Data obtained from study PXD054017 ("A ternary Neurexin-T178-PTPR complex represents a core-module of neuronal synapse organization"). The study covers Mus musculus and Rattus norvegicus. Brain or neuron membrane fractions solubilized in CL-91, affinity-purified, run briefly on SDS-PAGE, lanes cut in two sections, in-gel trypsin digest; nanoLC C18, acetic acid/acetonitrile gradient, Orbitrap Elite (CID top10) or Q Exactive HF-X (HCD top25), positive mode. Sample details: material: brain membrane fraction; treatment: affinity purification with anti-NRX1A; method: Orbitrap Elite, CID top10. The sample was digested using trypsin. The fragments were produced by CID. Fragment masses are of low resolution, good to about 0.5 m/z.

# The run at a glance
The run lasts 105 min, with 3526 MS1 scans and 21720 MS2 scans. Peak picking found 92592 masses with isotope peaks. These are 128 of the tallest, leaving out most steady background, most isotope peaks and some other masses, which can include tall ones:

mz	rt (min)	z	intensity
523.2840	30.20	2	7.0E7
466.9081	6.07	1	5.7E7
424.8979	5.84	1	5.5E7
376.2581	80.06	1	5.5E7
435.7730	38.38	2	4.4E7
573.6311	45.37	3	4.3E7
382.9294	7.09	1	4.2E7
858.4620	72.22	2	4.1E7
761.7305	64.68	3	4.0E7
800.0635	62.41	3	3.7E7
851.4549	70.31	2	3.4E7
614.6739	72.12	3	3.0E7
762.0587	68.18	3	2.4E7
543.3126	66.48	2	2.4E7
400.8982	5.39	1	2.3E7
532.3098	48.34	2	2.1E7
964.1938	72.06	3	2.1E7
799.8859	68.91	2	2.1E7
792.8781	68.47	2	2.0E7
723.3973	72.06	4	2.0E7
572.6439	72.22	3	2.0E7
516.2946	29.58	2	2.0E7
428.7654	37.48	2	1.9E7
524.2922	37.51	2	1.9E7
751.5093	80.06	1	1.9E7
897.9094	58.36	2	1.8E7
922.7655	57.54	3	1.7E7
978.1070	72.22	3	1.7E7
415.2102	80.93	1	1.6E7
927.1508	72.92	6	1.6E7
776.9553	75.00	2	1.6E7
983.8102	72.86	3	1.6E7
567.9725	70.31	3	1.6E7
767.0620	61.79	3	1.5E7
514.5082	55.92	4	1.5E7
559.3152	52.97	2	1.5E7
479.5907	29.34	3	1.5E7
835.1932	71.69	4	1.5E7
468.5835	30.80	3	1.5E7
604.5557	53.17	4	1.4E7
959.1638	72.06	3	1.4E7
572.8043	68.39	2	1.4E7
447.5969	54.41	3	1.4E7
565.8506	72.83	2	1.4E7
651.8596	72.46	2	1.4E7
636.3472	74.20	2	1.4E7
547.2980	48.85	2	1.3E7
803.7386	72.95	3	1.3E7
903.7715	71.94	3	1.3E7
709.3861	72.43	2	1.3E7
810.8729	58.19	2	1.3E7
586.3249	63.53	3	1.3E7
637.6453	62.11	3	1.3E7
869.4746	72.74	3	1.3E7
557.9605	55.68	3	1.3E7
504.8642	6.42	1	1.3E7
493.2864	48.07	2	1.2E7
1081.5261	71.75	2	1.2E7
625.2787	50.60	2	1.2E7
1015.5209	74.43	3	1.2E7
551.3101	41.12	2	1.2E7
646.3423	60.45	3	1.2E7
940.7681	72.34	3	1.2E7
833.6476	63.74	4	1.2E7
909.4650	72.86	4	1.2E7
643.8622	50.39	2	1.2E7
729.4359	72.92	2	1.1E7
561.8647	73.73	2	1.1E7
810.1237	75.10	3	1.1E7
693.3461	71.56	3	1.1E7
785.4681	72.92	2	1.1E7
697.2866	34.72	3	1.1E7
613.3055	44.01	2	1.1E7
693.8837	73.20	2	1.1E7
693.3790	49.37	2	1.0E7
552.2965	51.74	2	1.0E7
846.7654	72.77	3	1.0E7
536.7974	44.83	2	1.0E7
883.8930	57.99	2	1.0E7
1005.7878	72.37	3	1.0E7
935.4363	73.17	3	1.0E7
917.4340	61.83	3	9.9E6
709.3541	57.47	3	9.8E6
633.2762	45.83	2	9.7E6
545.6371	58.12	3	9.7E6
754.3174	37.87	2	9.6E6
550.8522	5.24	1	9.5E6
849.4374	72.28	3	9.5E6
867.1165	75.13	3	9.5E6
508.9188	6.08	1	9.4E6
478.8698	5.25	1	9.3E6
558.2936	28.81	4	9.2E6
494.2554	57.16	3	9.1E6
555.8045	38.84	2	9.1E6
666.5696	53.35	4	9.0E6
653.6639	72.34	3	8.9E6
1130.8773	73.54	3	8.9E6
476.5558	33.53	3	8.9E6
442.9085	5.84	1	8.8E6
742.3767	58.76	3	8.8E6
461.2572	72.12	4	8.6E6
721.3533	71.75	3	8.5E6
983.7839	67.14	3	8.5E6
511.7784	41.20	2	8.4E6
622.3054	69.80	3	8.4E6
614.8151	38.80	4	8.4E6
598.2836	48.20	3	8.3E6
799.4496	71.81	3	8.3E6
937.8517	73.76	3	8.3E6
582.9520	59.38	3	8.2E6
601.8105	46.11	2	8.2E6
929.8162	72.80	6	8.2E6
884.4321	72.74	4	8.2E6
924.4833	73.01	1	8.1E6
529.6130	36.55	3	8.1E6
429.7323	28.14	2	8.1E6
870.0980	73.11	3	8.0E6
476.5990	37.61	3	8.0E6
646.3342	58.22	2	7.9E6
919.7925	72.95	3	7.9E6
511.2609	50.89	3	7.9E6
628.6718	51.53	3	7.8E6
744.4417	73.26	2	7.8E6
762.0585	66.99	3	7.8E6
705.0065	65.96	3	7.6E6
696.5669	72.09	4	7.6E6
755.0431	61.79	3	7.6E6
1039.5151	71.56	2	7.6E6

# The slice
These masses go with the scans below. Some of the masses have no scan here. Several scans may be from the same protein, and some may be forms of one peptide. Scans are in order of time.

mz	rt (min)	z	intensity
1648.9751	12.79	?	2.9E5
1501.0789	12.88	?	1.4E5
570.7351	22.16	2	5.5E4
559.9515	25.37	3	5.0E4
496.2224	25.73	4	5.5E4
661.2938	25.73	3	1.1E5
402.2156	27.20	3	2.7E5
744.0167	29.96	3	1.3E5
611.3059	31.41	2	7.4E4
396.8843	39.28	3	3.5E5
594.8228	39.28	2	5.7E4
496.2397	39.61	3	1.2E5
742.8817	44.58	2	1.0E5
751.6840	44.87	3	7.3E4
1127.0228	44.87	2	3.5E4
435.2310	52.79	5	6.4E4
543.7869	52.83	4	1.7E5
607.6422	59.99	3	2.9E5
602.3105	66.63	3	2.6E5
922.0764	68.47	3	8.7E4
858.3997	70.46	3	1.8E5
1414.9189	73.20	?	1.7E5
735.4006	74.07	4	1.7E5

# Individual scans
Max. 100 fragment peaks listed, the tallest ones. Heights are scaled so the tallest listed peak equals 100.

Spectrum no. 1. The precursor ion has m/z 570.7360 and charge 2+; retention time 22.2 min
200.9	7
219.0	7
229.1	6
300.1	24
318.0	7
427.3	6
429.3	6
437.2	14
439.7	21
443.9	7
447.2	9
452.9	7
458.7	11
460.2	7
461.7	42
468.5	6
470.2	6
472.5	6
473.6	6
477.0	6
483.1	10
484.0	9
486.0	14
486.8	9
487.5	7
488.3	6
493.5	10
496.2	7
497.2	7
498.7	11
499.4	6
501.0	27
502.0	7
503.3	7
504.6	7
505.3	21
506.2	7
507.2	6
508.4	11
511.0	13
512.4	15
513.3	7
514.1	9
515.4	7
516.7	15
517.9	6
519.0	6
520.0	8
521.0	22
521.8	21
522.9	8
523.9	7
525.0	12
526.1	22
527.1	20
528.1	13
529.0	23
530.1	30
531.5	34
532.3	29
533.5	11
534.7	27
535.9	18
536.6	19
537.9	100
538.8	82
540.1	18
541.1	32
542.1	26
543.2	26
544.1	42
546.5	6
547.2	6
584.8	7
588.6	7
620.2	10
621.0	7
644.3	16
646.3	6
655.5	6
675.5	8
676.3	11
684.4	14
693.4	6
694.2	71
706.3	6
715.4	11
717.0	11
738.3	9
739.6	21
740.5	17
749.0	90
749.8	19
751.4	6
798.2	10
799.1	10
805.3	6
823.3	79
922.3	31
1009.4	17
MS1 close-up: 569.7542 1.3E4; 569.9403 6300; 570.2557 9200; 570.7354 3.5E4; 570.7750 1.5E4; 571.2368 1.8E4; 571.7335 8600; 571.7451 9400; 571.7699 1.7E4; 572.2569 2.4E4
Explained peaks: y3 = 437.2; y5 = 694.2; y6 = 823.3; y7 = 922.3; y7 2+ = 461.7; y8 = 1009.4; y8 2+ = 505.3; b2 = 219.0; b3 = 318.0; b4 = 447.2; y6-H2O = 805.3; b2-H2O = 200.9; b3-H2O = 300.1; y5-H2O or a6 = 676.3
Leading candidate: MSVEEQM[+15.9949]DR (confidence 99%)
Source protein: Pleckstrin homology domain-containing family A member 6 (Plekha6, Q7TQG1)

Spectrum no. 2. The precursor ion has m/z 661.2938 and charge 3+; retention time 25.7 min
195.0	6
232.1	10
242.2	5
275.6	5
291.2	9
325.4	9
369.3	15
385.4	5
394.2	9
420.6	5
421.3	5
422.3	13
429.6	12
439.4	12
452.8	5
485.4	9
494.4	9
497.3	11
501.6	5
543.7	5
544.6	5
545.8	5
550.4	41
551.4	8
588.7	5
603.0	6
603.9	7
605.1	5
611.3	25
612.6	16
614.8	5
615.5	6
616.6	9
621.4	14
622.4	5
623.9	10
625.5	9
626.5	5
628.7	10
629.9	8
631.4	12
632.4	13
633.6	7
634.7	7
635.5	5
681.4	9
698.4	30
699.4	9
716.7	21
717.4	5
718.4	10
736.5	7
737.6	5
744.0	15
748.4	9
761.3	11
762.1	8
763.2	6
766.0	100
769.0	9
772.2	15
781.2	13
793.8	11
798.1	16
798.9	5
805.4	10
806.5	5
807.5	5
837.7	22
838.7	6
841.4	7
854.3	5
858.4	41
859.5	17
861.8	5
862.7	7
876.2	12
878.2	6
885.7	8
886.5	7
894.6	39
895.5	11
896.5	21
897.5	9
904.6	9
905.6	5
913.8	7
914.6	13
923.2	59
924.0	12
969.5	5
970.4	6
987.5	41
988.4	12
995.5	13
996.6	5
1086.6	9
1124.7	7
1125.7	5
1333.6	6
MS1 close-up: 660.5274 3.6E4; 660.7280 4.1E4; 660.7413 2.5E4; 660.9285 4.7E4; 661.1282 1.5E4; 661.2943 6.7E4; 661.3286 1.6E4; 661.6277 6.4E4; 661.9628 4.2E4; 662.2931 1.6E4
Explained peaks: y2 = 232.1; y3 = 369.3; y4 = 497.3; y5 = 611.3; y6 = 698.4; y7 = 858.4; y8 = 987.5; y8 2+ = 494.4; y9 = 1086.6; y9 2+ = 543.7; y10 2+ = 623.9; y11 = 1333.6; y12 2+ = 716.7; y13 2+ = 781.2; y14 2+ = 837.7; y15 2+ = 894.6; y16 2+ = 923.2; b2 = 195.0; b4 = 422.3; b5 = 550.4; b6 2+ = 325.4; b7 = 736.5; b8 = 896.5; b9 = 995.5; b10 = 1124.7; b14 2+ = 807.5; b15 2+ = 876.2; b16 2+ = 904.6; y7-NH3 = 841.4; y8-NH3 = 970.4; y8-H2O 2+ = 485.4; b3-H2O = 291.2; b6-H2O = 631.4; b6-NH3 = 632.4; b7-H2O = 718.4; a6 = 621.4; b5 isotope = 551.4; y6 isotope = 699.4; y7 isotope = 859.5; b8 isotope = 897.5; y8 isotope = 988.4; b9 isotope = 996.6; b10 isotope = 1125.7
Leading candidate: HGNIQVSC[+57.0215]VEC[+57.0215]SNQHGR (confidence 99%)
Source protein: DmX-like protein 2 (Dmxl2, Q8BPN8)

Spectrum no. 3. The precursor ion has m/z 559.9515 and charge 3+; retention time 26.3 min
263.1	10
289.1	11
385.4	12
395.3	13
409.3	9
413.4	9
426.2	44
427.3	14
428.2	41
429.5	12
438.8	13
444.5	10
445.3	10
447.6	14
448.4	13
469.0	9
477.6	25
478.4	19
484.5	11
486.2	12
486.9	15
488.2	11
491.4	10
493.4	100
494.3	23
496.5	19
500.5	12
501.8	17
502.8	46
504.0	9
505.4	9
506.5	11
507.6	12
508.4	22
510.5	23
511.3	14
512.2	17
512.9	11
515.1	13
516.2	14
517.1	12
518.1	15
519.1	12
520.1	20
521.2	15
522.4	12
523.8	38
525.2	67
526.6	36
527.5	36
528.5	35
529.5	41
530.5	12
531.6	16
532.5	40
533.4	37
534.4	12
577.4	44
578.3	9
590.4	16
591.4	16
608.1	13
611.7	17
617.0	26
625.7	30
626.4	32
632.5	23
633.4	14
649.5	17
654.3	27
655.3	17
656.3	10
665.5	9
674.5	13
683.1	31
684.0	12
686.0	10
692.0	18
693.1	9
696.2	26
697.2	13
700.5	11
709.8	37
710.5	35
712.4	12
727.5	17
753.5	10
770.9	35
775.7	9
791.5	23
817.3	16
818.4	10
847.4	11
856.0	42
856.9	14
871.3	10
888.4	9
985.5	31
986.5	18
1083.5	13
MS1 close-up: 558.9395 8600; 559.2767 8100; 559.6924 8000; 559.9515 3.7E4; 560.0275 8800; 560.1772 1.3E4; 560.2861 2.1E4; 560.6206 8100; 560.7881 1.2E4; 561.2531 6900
Explained peaks: y4 = 428.2; y8 = 871.3; y10 = 1083.5; y13 2+ = 727.5; y14 2+ = 770.9; b9 2+ = 512.2; b11 2+ = 625.7; b12 2+ or b6-H2O = 674.5
Leading candidate: HSLEKPDSENIPPSK (confidence 95%)
Source protein: Pleckstrin homology domain-containing family A member 6 (Plekha6, Q7TQG1)

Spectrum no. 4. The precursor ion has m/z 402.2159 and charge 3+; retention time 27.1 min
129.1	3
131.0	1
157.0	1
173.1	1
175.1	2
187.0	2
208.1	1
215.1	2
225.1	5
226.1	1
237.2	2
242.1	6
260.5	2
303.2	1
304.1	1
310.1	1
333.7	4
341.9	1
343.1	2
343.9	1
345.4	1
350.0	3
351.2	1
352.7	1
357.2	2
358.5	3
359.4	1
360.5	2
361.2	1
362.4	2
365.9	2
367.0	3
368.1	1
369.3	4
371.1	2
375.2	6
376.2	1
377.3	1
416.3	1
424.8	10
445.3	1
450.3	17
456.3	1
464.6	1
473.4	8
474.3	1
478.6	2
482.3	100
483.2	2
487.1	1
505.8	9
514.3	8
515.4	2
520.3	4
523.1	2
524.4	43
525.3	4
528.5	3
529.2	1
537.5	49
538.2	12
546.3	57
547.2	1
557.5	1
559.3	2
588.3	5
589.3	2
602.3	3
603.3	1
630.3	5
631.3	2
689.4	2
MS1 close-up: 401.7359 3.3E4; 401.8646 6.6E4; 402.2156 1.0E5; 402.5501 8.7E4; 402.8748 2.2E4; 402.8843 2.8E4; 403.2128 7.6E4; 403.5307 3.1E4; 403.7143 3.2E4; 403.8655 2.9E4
Explained peaks: y4 2+ = 237.2; y5 = 602.3; y6 2+ = 375.2; y7 2+ = 424.8; y8 2+ = 482.3; y9 2+ = 546.3; b2 = 242.1; y1-H2O = 129.1; y9-H2O 2+ = 537.5
Leading candidate: IQDVM[+15.9949]EGLRK (confidence 99%)
Source protein: Pleckstrin homology domain-containing family A member 6 (Plekha6, Q7TQG1)

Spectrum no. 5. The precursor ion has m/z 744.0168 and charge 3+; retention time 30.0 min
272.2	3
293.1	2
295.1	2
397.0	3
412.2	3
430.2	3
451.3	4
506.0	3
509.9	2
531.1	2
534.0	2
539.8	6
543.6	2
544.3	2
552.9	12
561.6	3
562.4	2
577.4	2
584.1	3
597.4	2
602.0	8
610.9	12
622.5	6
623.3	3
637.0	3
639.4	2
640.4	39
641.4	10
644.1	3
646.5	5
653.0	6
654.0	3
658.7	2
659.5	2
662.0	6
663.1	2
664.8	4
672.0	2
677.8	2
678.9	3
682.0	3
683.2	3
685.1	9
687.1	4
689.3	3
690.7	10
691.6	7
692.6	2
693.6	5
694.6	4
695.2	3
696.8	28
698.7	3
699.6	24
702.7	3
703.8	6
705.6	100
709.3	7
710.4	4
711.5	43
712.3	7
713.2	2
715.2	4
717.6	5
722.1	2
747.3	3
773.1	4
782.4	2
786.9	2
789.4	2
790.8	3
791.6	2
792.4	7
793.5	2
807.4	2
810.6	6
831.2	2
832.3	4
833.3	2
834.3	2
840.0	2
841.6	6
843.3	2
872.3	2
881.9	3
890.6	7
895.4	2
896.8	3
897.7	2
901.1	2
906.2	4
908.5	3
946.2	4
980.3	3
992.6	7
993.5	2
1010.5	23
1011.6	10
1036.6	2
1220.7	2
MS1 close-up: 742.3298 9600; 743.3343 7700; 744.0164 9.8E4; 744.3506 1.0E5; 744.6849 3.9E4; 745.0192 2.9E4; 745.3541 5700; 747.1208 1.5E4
Explained peaks: y4 = 430.2; y6 = 640.4; y8 = 908.5; y11 = 1220.7; y11 2+ = 610.9; b4 = 451.3; b9 = 1010.5; y8-H3PO4 = 810.6; y11-H2O 2+ = 602.0; prec-H3PO4 3+ = 711.5; y6 isotope = 641.4; b9 isotope = 1011.6
Leading candidate: TGYETSKKDPSQTS[+79.9663]PLGTPR (confidence 95%)
Source protein: Pleckstrin homology domain-containing family A member 6 (Plekha6, Q7TQG1)

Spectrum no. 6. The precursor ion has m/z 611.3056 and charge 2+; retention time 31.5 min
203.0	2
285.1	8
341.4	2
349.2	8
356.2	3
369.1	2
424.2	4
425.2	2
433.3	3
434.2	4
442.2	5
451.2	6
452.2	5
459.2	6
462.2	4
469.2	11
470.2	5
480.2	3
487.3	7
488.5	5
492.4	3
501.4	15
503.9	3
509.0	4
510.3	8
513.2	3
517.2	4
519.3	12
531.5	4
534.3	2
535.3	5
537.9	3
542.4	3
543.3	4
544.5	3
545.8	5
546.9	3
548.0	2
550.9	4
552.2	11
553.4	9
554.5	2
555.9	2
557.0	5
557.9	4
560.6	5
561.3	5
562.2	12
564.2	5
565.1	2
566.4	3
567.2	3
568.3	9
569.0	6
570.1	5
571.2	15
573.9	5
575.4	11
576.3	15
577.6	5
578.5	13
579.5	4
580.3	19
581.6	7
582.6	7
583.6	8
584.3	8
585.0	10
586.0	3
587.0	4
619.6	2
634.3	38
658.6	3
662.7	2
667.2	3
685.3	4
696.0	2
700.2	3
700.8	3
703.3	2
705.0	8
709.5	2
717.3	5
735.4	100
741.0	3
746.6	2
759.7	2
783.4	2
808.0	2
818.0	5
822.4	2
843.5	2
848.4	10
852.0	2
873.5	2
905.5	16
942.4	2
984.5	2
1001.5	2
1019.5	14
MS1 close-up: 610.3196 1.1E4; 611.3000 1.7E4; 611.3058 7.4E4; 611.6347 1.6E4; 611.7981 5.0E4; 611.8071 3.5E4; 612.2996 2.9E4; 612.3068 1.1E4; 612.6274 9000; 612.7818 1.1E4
Explained peaks: y3 = 349.2; y4 = 462.2; y5 = 519.3; y6 = 634.3; y7 = 735.4; y8 = 848.4; y9 = 905.5; y10 = 1019.5; b2 = 203.0; b5 = 487.3; b7 = 703.3; b9 = 873.5; y7-H2O = 717.3; y10-H2O = 1001.5; b4-H2O = 356.2; b5-H2O = 469.2; b6-NH3 = 571.2; b7-H2O = 685.3; b10-H2O = 942.4; y5-H2O or y10-H2O 2+ = 501.4
Leading candidate: TTNGLTN[+0.9840]GLSSR (confidence 99%)
Source protein: Pleckstrin homology domain-containing family A member 6 (Plekha6, Q7TQG1)

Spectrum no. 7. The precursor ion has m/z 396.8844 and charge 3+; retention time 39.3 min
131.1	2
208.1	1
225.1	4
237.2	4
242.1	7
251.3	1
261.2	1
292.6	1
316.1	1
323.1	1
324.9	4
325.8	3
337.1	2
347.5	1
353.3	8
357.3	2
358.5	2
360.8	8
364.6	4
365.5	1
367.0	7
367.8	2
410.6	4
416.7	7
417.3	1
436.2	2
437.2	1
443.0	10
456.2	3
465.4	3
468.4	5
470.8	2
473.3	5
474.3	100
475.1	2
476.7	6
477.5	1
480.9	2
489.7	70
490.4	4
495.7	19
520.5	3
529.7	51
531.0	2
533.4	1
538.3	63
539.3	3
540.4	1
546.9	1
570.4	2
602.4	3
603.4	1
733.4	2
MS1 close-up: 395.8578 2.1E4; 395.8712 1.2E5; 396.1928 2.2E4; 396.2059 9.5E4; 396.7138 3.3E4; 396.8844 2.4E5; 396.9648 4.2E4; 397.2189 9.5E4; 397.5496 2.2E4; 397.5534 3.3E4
Compared with scan 4, the neutral mass is about 15.99 Da lighter. The peaks in common include scan 4's b2, y4 2+ and y5. Moved by the same mass, divided by the ion's charge: scan 4's y7 2+ to 416.7, y8 2+ to 474.3, y9 2+ to 538.3.
Explained peaks: y4 = 473.3; y4 2+ = 237.2; y5 = 602.4; y6 = 733.4; y7 2+ = 416.7; y8 2+ = 474.3; y9 2+ = 538.3; b2 = 242.1; b4 = 456.2; y8-H2O 2+ = 465.4; y9-H2O 3+ = 353.3; b2-NH3 = 225.1; y9-H2O 2+ or y9-NH3 2+ = 529.7; y5 isotope = 603.4
Leading candidate: IQDVMEGLRK (confidence 99%)
Source protein: Pleckstrin homology domain-containing family A member 6 (Plekha6, Q7TQG1)

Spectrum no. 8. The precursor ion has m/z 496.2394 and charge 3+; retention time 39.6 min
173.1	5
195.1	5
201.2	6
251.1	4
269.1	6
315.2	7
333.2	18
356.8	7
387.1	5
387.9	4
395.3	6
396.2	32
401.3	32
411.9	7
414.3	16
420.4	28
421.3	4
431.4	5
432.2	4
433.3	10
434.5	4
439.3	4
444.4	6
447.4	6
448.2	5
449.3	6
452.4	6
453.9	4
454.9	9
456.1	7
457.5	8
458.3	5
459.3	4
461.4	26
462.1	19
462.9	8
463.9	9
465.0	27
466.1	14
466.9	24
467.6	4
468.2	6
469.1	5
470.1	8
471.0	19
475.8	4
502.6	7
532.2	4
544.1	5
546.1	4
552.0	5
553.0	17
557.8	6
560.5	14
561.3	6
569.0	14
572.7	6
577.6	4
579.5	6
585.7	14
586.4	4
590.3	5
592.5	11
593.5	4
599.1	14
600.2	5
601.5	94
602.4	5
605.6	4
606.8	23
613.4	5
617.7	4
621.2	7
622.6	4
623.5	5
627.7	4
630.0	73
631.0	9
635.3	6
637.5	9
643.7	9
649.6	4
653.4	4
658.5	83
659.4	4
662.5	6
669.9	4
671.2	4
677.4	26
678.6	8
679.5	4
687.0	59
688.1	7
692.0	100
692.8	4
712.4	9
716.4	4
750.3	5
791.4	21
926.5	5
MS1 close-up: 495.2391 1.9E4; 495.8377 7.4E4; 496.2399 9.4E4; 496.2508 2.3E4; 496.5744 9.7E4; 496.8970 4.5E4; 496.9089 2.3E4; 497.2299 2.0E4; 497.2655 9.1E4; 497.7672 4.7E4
Explained peaks: y2 = 333.2; y3 = 462.1; y4 = 599.1; y5 = 712.4; y8 2+ = 553.0; y9 2+ = 601.5; y9 3+ = 401.3; y10 2+ = 630.0; y11 2+ = 658.5; y12 2+ = 687.0; y10 3+ or y6 2+ = 420.4; y4 isotope = 600.2
Leading candidate: NGGGPTYQLHEWK (confidence 99%)
Source protein: Pleckstrin homology domain-containing family A member 6 (Plekha6, Q7TQG1)

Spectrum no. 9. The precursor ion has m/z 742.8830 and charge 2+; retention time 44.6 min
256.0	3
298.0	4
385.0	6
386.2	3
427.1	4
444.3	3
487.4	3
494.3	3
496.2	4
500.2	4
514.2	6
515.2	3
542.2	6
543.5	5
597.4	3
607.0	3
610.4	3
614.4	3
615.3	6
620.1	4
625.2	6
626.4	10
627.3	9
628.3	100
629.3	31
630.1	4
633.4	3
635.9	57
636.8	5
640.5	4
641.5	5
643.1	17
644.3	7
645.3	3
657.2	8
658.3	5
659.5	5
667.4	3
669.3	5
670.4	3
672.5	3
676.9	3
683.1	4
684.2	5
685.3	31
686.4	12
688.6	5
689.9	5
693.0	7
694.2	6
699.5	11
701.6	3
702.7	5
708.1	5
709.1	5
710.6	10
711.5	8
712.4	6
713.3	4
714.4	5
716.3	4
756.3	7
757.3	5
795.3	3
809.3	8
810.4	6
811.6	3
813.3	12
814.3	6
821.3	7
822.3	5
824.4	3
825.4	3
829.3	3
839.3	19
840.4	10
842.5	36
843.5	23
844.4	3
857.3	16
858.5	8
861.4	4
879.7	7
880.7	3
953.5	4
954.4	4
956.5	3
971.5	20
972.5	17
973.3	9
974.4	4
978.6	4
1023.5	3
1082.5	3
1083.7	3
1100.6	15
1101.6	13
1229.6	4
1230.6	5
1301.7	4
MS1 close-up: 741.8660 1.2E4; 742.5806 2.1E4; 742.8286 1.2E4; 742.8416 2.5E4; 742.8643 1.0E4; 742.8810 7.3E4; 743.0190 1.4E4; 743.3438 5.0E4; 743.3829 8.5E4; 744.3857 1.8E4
Explained peaks: y4 = 444.3; y6 = 628.3; y8 = 842.5; y9 = 971.5; y10 = 1100.6; y11 = 1229.6; y13 2+ = 699.5; b3 = 256.0; b5 = 514.2; b6 = 643.1; b7 = 756.3; b8 = 857.3; y8-H2O = 824.4; y9-H2O = 953.5; y10-H2O = 1082.5; b5-H2O = 496.2; b6-H2O = 625.2; b8-H2O = 839.3; b10-H2O = 1023.5; a8 = 829.3; y6 isotope = 629.3; b8-H2O isotope = 840.4; y8 isotope = 843.5; b8 isotope = 858.5; y10 isotope = 1101.6
Leading candidate: SPAEEELTPSAVVR (confidence 50%) / SPAEEEITPSAVVR (confidence 50%)
Source protein: Pleckstrin homology domain-containing family A member 6 (Plekha6, Q7TQG1)

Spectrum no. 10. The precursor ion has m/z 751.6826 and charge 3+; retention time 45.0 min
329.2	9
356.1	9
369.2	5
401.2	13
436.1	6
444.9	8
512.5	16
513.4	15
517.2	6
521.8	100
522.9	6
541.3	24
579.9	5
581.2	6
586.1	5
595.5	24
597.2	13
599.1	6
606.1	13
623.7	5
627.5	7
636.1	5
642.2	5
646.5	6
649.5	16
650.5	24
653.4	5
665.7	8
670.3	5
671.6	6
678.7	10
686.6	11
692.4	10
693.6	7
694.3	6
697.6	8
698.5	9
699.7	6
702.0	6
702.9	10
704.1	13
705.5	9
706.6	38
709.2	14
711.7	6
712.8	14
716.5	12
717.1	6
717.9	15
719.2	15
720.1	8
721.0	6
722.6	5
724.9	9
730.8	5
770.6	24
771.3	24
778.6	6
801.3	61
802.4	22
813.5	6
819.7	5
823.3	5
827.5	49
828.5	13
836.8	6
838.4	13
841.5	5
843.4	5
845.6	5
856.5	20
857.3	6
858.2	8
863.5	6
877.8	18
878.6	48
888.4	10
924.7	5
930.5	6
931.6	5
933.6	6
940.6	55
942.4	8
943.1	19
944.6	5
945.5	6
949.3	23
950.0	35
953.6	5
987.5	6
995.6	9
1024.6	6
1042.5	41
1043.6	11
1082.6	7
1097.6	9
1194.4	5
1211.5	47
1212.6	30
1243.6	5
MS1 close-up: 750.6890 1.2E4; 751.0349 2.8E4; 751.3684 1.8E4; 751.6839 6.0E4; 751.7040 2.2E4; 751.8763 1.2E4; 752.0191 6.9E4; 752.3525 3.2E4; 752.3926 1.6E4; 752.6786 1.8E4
Explained peaks: y3 = 329.2; y5 = 541.3; y6 = 704.1; y7 = 801.3; y7 2+ = 401.2; y8 = 888.4; y8 2+ = 444.9; y9 = 945.5; y10 = 1042.5; y10 2+ = 521.8; y13 2+ = 665.7; y19 2+ = 949.3; b4 = 356.1; b7 = 597.2; b8 = 694.3; b9 = 823.3; b11 = 995.6; b13 = 1211.5; y19-H2O 2+ = 940.6; b16-H2O 2+ = 717.9; y7 isotope = 802.4; y10 isotope = 1043.6; b13 isotope = 1212.6
Leading candidate: ANGLPSGPETASEPGSPYPDGPR (confidence 99%)
Source protein: Pleckstrin homology domain-containing family A member 6 (Plekha6, Q7TQG1)

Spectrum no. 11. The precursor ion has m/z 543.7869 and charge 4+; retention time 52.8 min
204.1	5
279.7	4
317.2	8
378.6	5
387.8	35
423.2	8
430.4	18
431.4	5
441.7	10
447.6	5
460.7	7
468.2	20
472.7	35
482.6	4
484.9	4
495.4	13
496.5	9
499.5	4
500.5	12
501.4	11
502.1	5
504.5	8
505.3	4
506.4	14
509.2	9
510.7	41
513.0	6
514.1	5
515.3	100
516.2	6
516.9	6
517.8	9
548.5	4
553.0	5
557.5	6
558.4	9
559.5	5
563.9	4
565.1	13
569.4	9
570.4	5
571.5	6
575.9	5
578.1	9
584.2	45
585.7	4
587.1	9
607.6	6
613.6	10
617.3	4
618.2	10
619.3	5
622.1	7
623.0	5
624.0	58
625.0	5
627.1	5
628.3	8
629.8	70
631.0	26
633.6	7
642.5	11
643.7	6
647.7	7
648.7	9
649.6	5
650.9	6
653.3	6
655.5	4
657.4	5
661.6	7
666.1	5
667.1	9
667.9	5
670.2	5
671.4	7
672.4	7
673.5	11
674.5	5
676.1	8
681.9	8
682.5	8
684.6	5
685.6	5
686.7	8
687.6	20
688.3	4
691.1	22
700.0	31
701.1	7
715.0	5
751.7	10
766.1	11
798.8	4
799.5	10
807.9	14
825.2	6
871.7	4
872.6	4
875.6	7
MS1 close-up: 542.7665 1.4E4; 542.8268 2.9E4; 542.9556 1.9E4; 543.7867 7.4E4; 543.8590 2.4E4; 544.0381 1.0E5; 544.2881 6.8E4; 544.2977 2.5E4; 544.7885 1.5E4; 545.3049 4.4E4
Explained peaks: y2 = 204.1; y3 = 317.2; y4 = 430.4; y5 = 558.4; y6 = 673.5; y7 2+ = 387.8; y9 2+ = 509.2; y12 2+ = 687.6; y13 2+ = 751.7; y15 3+ = 584.2; y16 3+ = 629.8; b4 = 423.2; b6 = 671.4; b7 = 799.5; b11 2+ = 642.5; b12 2+ = 700.0; b14 2+ = 807.9; y10-H2O 2+ = 565.1; b5-H2O = 506.4; b10-H2O 2+ = 569.4; b12-H2O 2+ = 691.1; y4 isotope = 431.4; y6 isotope = 674.5
Leading candidate: DGLHTFKLNEQDTDKLLGK (confidence 99%)
Source protein: Pleckstrin homology domain-containing family A member 6 (Plekha6, Q7TQG1)

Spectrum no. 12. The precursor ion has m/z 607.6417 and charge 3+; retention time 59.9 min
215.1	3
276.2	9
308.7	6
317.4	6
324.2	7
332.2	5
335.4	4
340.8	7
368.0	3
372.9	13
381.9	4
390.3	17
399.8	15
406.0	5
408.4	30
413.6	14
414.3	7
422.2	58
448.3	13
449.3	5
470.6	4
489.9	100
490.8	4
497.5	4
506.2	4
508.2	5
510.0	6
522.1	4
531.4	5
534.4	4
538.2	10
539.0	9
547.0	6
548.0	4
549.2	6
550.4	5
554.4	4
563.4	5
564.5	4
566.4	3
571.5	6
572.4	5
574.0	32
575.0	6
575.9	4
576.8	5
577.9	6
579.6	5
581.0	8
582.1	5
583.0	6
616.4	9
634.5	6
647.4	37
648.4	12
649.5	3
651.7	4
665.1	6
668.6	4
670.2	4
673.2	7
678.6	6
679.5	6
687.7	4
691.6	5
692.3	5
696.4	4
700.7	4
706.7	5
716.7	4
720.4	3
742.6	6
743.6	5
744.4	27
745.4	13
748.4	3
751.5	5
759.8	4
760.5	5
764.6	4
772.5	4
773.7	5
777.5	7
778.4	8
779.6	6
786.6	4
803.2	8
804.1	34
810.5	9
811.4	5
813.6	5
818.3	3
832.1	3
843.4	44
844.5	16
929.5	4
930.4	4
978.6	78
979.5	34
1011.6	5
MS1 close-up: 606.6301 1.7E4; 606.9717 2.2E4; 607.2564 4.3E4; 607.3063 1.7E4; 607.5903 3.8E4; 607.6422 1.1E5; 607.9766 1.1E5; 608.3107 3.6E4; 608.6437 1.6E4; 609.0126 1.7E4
Explained peaks: y5 = 647.4; y6 = 810.5; y8 = 978.6; y8 2+ = 489.9; b5 = 616.4; b6 = 744.4; b6 2+ = 372.9; b7 = 843.4; b7 2+ = 422.2; b9 = 1011.6; b7-H2O 2+ or b7-NH3 2+ = 413.6; y5 isotope = 648.4; b6 isotope = 745.4; y6 isotope = 811.4; b7 isotope = 844.5; y8 isotope = 979.5
Leading candidate: AHLFM[+15.9949]QVPAYPEVFR (confidence 99%)
Source protein: Pleckstrin homology domain-containing family A member 6 (Plekha6, Q7TQG1)

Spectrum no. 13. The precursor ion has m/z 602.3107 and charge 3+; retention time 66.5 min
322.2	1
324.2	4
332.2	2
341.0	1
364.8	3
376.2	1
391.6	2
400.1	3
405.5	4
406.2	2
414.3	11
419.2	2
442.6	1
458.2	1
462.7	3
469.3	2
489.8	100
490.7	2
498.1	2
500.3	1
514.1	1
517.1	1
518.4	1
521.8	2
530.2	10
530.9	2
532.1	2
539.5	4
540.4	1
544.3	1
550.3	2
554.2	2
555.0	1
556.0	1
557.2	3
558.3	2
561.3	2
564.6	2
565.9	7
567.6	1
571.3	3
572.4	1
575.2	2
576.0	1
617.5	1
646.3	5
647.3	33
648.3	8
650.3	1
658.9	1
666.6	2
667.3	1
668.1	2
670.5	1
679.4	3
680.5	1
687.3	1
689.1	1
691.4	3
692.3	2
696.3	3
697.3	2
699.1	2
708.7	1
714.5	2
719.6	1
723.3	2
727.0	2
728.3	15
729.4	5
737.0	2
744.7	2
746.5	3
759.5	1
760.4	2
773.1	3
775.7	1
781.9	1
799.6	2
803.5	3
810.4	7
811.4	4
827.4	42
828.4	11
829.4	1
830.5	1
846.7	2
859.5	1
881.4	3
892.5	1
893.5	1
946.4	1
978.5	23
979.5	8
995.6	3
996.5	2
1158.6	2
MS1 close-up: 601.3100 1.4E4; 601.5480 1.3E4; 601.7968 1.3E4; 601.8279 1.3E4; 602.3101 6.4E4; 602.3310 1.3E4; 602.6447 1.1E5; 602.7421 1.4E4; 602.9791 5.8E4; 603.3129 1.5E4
Compared with scan 12, this peptide measures about 15.99 Da lighter. The peaks in common include scan 12's y5, y6, y8 and y8 2+. Moved by the same mass, divided by the ion's charge: that scan's b6 to 728.3, b6 2+ to 364.8, b7 to 827.4, b7 2+ to 414.3, b9 to 995.6.
Explained peaks: y5 = 647.3; y5 2+ = 324.2; y6 = 810.4; y7 = 881.4; y8 = 978.5; y8 2+ = 489.8; y9 2+ = 539.5; b6 = 728.3; b6 2+ = 364.8; b7 = 827.4; b7 2+ = 414.3; b8 2+ = 462.7; b9 = 995.6; y9-H2O 2+ = 530.2; y5 isotope = 648.3; b6 isotope = 729.4; y6 isotope = 811.4; b7 isotope = 828.4; y8 isotope = 979.5; b9 isotope = 996.5
Leading candidate: AHLFMQVPAYPEVFR (confidence 99%)
Source protein: Pleckstrin homology domain-containing family A member 6 (Plekha6, Q7TQG1)

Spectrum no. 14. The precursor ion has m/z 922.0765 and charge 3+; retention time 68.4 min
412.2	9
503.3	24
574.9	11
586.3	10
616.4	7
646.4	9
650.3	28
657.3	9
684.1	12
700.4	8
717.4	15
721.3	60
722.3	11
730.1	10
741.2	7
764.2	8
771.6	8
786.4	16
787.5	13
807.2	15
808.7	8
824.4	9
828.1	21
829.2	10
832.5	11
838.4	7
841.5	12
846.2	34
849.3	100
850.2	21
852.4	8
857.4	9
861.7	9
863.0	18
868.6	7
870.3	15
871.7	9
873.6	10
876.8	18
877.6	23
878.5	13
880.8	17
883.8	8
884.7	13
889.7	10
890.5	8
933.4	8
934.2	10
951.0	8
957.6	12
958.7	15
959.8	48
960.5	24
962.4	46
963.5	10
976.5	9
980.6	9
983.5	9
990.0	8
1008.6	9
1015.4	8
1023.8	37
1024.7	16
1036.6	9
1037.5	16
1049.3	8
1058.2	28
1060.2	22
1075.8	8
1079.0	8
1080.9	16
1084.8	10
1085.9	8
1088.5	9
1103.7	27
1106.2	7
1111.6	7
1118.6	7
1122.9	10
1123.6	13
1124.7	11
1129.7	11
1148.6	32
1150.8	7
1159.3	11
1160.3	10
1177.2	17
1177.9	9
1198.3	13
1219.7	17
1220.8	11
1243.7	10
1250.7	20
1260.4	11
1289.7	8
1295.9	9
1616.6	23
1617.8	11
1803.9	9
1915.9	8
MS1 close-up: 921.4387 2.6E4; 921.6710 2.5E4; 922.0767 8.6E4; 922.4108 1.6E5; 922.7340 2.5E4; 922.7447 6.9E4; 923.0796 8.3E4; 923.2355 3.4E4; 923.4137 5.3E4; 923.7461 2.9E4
Explained peaks: y5 = 503.3; y6 = 650.3; y7 = 721.3; y8 = 849.3; y9 = 962.4; y10 = 1148.6; y10 2+ = 574.9; y11 = 1219.7; y17 2+ = 959.8; y19 2+ = 1060.2; y20 2+ = 1103.7; y21 2+ = 1177.2; y22 2+ = 1250.7; b3 = 412.2; b5 = 646.4; b6 = 717.4; b7 = 846.2; b8 = 933.4; b14 = 1616.6; b14 2+ = 808.7; b16 = 1915.9; b16 2+ = 958.7; b18 2+ = 1058.2; b23 2+ = 1295.9; y17-H2O 2+ = 951.0; y18-H2O 2+ = 1015.4; b13-H2O 2+ = 764.2; b20-H2O 2+ = 1150.8; y7 isotope = 722.3; y8 isotope = 850.2; y9 isotope = 963.5; y11 isotope = 1220.8; b14 isotope = 1617.8
Leading candidate: TYFFSAESPEEQEAWIQAM[+15.9949]GEAAR (confidence 99%)
Source protein: Pleckstrin homology domain-containing family A member 6 (Plekha6, Q7TQG1)

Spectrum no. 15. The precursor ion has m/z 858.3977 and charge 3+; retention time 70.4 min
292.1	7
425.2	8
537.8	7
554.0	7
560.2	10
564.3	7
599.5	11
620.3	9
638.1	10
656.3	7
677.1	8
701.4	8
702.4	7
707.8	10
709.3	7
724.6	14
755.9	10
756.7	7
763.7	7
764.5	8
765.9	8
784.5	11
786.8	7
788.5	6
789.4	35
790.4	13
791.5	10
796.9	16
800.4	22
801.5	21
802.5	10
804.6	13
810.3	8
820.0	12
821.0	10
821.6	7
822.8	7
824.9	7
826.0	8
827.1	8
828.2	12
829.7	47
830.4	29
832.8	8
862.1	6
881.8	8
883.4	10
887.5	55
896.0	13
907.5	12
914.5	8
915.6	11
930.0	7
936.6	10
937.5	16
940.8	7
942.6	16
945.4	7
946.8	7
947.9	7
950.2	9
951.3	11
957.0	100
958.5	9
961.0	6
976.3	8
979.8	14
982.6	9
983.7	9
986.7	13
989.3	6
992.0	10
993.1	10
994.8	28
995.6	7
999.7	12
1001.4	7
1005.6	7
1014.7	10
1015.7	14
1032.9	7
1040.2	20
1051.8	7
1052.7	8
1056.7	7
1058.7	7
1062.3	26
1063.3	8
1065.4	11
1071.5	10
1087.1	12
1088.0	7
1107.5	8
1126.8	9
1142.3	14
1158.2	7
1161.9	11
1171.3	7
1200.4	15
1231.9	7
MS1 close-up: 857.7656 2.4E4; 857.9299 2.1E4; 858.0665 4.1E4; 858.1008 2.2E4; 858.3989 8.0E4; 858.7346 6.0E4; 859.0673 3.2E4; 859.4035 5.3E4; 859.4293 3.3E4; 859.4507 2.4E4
Explained peaks: y4 = 564.3; y7 = 937.5; y11 2+ = 707.8; y13 2+ = 829.7; y14 2+ = 887.5; y16 2+ = 986.7; b2 = 292.1; b5 = 701.4; b6 = 800.4; b7 = 915.6; b16 2+ = 1005.6; b17 2+ = 1087.1
Leading candidate: YQYFVVDPM[+15.9949]AEYNM[+15.9949]PEYILR (confidence 98%)
Source protein: Receptor-type tyrosine-protein phosphatase S (Q4JFL7, Rattus norvegicus)

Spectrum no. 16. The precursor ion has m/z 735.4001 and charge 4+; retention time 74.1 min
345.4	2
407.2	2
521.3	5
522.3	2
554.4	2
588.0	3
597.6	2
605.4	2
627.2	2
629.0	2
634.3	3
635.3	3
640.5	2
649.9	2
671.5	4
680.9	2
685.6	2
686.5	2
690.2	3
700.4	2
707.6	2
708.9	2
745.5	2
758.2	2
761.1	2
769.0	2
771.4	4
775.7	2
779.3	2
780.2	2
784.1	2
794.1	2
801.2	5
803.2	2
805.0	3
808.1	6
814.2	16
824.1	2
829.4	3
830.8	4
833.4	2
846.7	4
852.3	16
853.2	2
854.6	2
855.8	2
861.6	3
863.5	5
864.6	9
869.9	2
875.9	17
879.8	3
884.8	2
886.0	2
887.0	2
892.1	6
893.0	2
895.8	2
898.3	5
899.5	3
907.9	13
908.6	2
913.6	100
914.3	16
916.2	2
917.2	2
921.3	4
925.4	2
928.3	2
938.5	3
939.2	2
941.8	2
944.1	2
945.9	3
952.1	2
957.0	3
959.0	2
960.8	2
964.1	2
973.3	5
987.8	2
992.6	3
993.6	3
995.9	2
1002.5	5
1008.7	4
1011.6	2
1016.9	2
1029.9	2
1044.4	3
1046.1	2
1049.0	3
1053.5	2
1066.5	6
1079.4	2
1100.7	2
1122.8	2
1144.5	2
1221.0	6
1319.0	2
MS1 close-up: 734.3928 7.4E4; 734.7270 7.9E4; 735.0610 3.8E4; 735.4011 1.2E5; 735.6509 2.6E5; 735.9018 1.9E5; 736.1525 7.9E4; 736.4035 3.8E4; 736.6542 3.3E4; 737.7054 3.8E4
Explained peaks: y5 = 634.3; y7 = 898.3; y21 3+ = 852.3; y22 3+ = 875.9; y23 3+ = 913.6; b16 2+ = 907.9; y20 3+ or y13 2+ = 814.2
Leading candidate: TVIANPVLYLNNHIHDILYTIVQM[+15.9949]K (confidence 95%)
Source protein: DmX-like protein 2 (Dmxl2, Q8BPN8)

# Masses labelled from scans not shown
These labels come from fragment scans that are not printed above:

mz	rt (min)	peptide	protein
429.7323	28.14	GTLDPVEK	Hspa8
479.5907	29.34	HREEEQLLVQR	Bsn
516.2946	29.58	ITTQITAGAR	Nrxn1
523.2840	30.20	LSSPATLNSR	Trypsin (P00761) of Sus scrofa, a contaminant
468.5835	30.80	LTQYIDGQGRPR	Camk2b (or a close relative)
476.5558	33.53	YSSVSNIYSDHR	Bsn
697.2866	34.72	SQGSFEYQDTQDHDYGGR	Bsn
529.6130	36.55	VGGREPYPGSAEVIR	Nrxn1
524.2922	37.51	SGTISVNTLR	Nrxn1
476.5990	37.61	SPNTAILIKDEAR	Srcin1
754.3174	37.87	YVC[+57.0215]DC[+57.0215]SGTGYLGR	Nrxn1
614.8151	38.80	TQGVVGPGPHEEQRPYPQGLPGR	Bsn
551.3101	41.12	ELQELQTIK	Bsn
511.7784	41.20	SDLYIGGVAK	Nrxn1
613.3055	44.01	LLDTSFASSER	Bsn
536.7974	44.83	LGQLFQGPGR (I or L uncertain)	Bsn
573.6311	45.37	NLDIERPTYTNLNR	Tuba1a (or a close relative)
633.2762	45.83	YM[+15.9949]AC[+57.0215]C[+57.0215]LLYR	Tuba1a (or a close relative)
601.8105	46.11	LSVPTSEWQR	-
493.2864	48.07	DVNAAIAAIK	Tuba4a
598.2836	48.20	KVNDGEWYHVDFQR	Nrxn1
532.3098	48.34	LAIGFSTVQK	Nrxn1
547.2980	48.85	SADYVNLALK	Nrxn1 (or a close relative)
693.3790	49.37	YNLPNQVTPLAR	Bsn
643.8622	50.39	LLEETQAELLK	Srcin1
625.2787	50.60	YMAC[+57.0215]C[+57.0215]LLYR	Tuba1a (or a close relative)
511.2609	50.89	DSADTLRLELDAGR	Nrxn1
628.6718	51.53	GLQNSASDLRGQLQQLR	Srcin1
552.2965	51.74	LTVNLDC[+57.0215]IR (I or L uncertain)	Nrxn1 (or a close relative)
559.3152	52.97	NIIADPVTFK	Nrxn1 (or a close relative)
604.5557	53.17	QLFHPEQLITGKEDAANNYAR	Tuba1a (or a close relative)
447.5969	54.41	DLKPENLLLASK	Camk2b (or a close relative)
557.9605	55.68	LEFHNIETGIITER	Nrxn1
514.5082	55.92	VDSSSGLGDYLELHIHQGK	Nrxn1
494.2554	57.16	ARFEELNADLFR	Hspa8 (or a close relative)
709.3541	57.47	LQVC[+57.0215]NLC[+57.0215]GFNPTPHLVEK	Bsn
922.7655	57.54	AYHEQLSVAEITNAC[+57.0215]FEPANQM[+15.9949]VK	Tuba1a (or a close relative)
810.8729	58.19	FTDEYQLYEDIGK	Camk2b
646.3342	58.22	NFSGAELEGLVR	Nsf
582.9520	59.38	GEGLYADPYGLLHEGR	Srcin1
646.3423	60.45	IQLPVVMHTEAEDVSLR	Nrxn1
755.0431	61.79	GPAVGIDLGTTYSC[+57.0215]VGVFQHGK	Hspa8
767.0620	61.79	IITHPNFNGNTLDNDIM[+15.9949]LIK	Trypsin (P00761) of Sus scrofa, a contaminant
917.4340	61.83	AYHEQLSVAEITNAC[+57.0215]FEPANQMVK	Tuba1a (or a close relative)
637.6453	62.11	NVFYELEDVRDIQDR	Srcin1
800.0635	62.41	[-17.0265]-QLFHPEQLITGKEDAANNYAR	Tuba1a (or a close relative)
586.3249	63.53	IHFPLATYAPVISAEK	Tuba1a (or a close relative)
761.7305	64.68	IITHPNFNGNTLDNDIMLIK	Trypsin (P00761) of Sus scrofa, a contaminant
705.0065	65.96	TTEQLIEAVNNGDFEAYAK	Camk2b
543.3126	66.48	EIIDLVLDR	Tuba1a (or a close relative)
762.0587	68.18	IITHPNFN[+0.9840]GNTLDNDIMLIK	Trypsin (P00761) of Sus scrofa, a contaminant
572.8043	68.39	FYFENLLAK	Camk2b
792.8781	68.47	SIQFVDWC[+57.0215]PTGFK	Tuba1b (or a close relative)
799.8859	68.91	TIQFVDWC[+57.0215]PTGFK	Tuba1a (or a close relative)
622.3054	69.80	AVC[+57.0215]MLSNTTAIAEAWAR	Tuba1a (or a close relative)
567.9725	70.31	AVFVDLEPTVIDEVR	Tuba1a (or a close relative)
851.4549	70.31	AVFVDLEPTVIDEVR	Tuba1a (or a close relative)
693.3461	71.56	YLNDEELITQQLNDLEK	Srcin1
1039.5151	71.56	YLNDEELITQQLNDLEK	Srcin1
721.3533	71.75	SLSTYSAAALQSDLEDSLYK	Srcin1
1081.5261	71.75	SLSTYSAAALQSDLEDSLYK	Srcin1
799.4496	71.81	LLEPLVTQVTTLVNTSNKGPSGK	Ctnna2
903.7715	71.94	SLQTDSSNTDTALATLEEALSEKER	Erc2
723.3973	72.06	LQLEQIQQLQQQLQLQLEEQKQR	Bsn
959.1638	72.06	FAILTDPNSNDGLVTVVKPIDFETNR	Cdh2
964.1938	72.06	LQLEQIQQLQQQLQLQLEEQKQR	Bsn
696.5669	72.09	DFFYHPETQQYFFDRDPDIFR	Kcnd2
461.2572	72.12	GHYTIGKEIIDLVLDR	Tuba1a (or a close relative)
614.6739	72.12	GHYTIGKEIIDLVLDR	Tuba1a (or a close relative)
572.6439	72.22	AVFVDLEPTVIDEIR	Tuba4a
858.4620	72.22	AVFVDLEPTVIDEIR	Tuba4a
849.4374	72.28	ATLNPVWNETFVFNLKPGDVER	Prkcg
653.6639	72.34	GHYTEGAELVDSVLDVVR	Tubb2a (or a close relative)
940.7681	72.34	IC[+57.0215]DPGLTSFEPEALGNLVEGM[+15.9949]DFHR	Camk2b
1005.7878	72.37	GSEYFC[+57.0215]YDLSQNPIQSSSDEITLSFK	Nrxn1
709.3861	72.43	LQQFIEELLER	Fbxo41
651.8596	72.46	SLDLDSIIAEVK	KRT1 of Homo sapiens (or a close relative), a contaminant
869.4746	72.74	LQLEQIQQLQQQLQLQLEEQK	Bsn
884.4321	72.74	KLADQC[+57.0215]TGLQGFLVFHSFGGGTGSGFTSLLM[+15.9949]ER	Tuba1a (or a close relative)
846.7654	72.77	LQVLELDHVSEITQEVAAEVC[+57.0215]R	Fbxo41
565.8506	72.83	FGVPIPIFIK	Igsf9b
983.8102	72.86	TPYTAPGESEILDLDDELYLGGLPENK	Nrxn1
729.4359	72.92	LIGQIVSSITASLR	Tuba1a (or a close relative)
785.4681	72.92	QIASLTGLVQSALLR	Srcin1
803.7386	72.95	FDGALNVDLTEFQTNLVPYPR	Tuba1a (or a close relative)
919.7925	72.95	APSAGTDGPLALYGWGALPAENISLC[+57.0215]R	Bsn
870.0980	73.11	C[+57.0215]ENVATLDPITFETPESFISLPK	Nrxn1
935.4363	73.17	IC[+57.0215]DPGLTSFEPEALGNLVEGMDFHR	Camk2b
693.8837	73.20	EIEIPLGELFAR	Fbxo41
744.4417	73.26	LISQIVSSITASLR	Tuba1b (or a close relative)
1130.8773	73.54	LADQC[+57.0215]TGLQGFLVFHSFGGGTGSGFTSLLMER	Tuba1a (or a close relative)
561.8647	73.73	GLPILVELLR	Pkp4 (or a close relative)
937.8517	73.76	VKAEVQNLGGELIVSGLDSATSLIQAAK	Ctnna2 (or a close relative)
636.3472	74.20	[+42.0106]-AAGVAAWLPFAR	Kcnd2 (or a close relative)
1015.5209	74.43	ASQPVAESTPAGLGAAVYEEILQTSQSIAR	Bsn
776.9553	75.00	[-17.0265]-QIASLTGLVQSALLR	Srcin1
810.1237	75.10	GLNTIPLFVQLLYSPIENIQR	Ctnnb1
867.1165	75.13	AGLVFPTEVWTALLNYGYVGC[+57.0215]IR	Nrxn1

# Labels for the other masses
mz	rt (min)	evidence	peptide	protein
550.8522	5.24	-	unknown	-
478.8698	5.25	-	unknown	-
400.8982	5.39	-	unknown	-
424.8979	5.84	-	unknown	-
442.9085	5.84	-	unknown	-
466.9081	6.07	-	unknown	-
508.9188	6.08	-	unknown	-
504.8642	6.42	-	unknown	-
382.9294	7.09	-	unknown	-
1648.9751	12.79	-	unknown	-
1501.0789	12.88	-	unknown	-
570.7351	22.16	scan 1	MSVEEQM[+15.9949]DR	Plekha6
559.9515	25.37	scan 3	HSLEKPDSENIPPSK	Plekha6
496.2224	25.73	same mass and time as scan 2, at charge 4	HGNIQVSC[+57.0215]VEC[+57.0215]SNQHGR	Dmxl2
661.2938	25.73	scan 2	HGNIQVSC[+57.0215]VEC[+57.0215]SNQHGR	Dmxl2
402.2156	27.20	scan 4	IQDVM[+15.9949]EGLRK	Plekha6
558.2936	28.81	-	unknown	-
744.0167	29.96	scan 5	TGYETSKKDPSQTS[+79.9663]PLGTPR	Plekha6
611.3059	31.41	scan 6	TTNGLTN[+0.9840]GLSSR	Plekha6
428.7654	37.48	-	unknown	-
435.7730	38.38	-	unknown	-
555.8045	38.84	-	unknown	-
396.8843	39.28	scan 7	IQDVMEGLRK	Plekha6
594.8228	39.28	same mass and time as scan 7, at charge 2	IQDVMEGLRK	Plekha6
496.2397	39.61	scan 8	NGGGPTYQLHEWK	Plekha6
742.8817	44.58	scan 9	SPAEEELTPSAVVR (I or L uncertain)	Plekha6
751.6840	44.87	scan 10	ANGLPSGPETASEPGSPYPDGPR	Plekha6
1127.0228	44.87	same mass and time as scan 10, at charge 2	ANGLPSGPETASEPGSPYPDGPR	Plekha6
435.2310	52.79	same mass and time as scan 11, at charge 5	DGLHTFKLNEQDTDKLLGK	Plekha6
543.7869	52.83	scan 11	DGLHTFKLNEQDTDKLLGK	Plekha6
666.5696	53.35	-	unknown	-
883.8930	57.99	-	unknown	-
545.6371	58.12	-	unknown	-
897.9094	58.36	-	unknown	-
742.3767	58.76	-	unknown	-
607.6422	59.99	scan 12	AHLFM[+15.9949]QVPAYPEVFR	Plekha6
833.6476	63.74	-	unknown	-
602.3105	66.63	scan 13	AHLFMQVPAYPEVFR	Plekha6
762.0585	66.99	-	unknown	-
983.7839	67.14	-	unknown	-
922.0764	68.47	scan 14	TYFFSAESPEEQEAWIQAM[+15.9949]GEAAR	Plekha6
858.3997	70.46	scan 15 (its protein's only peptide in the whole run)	YQYFVVDPM[+15.9949]AEYNM[+15.9949]PEYILR	Receptor-type tyrosine-protein phosphatase S (Q4JFL7) (rests on one peptide)
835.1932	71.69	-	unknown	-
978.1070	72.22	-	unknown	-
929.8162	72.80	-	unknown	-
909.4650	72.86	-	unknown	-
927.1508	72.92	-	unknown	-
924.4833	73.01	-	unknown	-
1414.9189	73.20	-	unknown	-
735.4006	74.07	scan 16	TVIANPVLYLNNHIHDILYTIVQM[+15.9949]K	Dmxl2
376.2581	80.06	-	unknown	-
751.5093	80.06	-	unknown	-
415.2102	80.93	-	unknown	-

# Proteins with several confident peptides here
- Scans 1, 3, 4, 5, 6, 7, 8, 9, 10, 11, 12, 13 and 14: 11 peptides of Pleckstrin homology domain-containing family A member 6 (Plekha6, Q7TQG1). These scans cover residues 135-158, 174-188, 236-258, 398-410, 577-610, 729-738, 851-870, 901-914, 916-927 and 944-952 of its 1173 residues.
- Scans 2 and 16: 2 peptides of DmX-like protein 2 (Dmxl2, Q8BPN8). These scans cover residues 55-71 and 2212-2236 of its 3032 residues.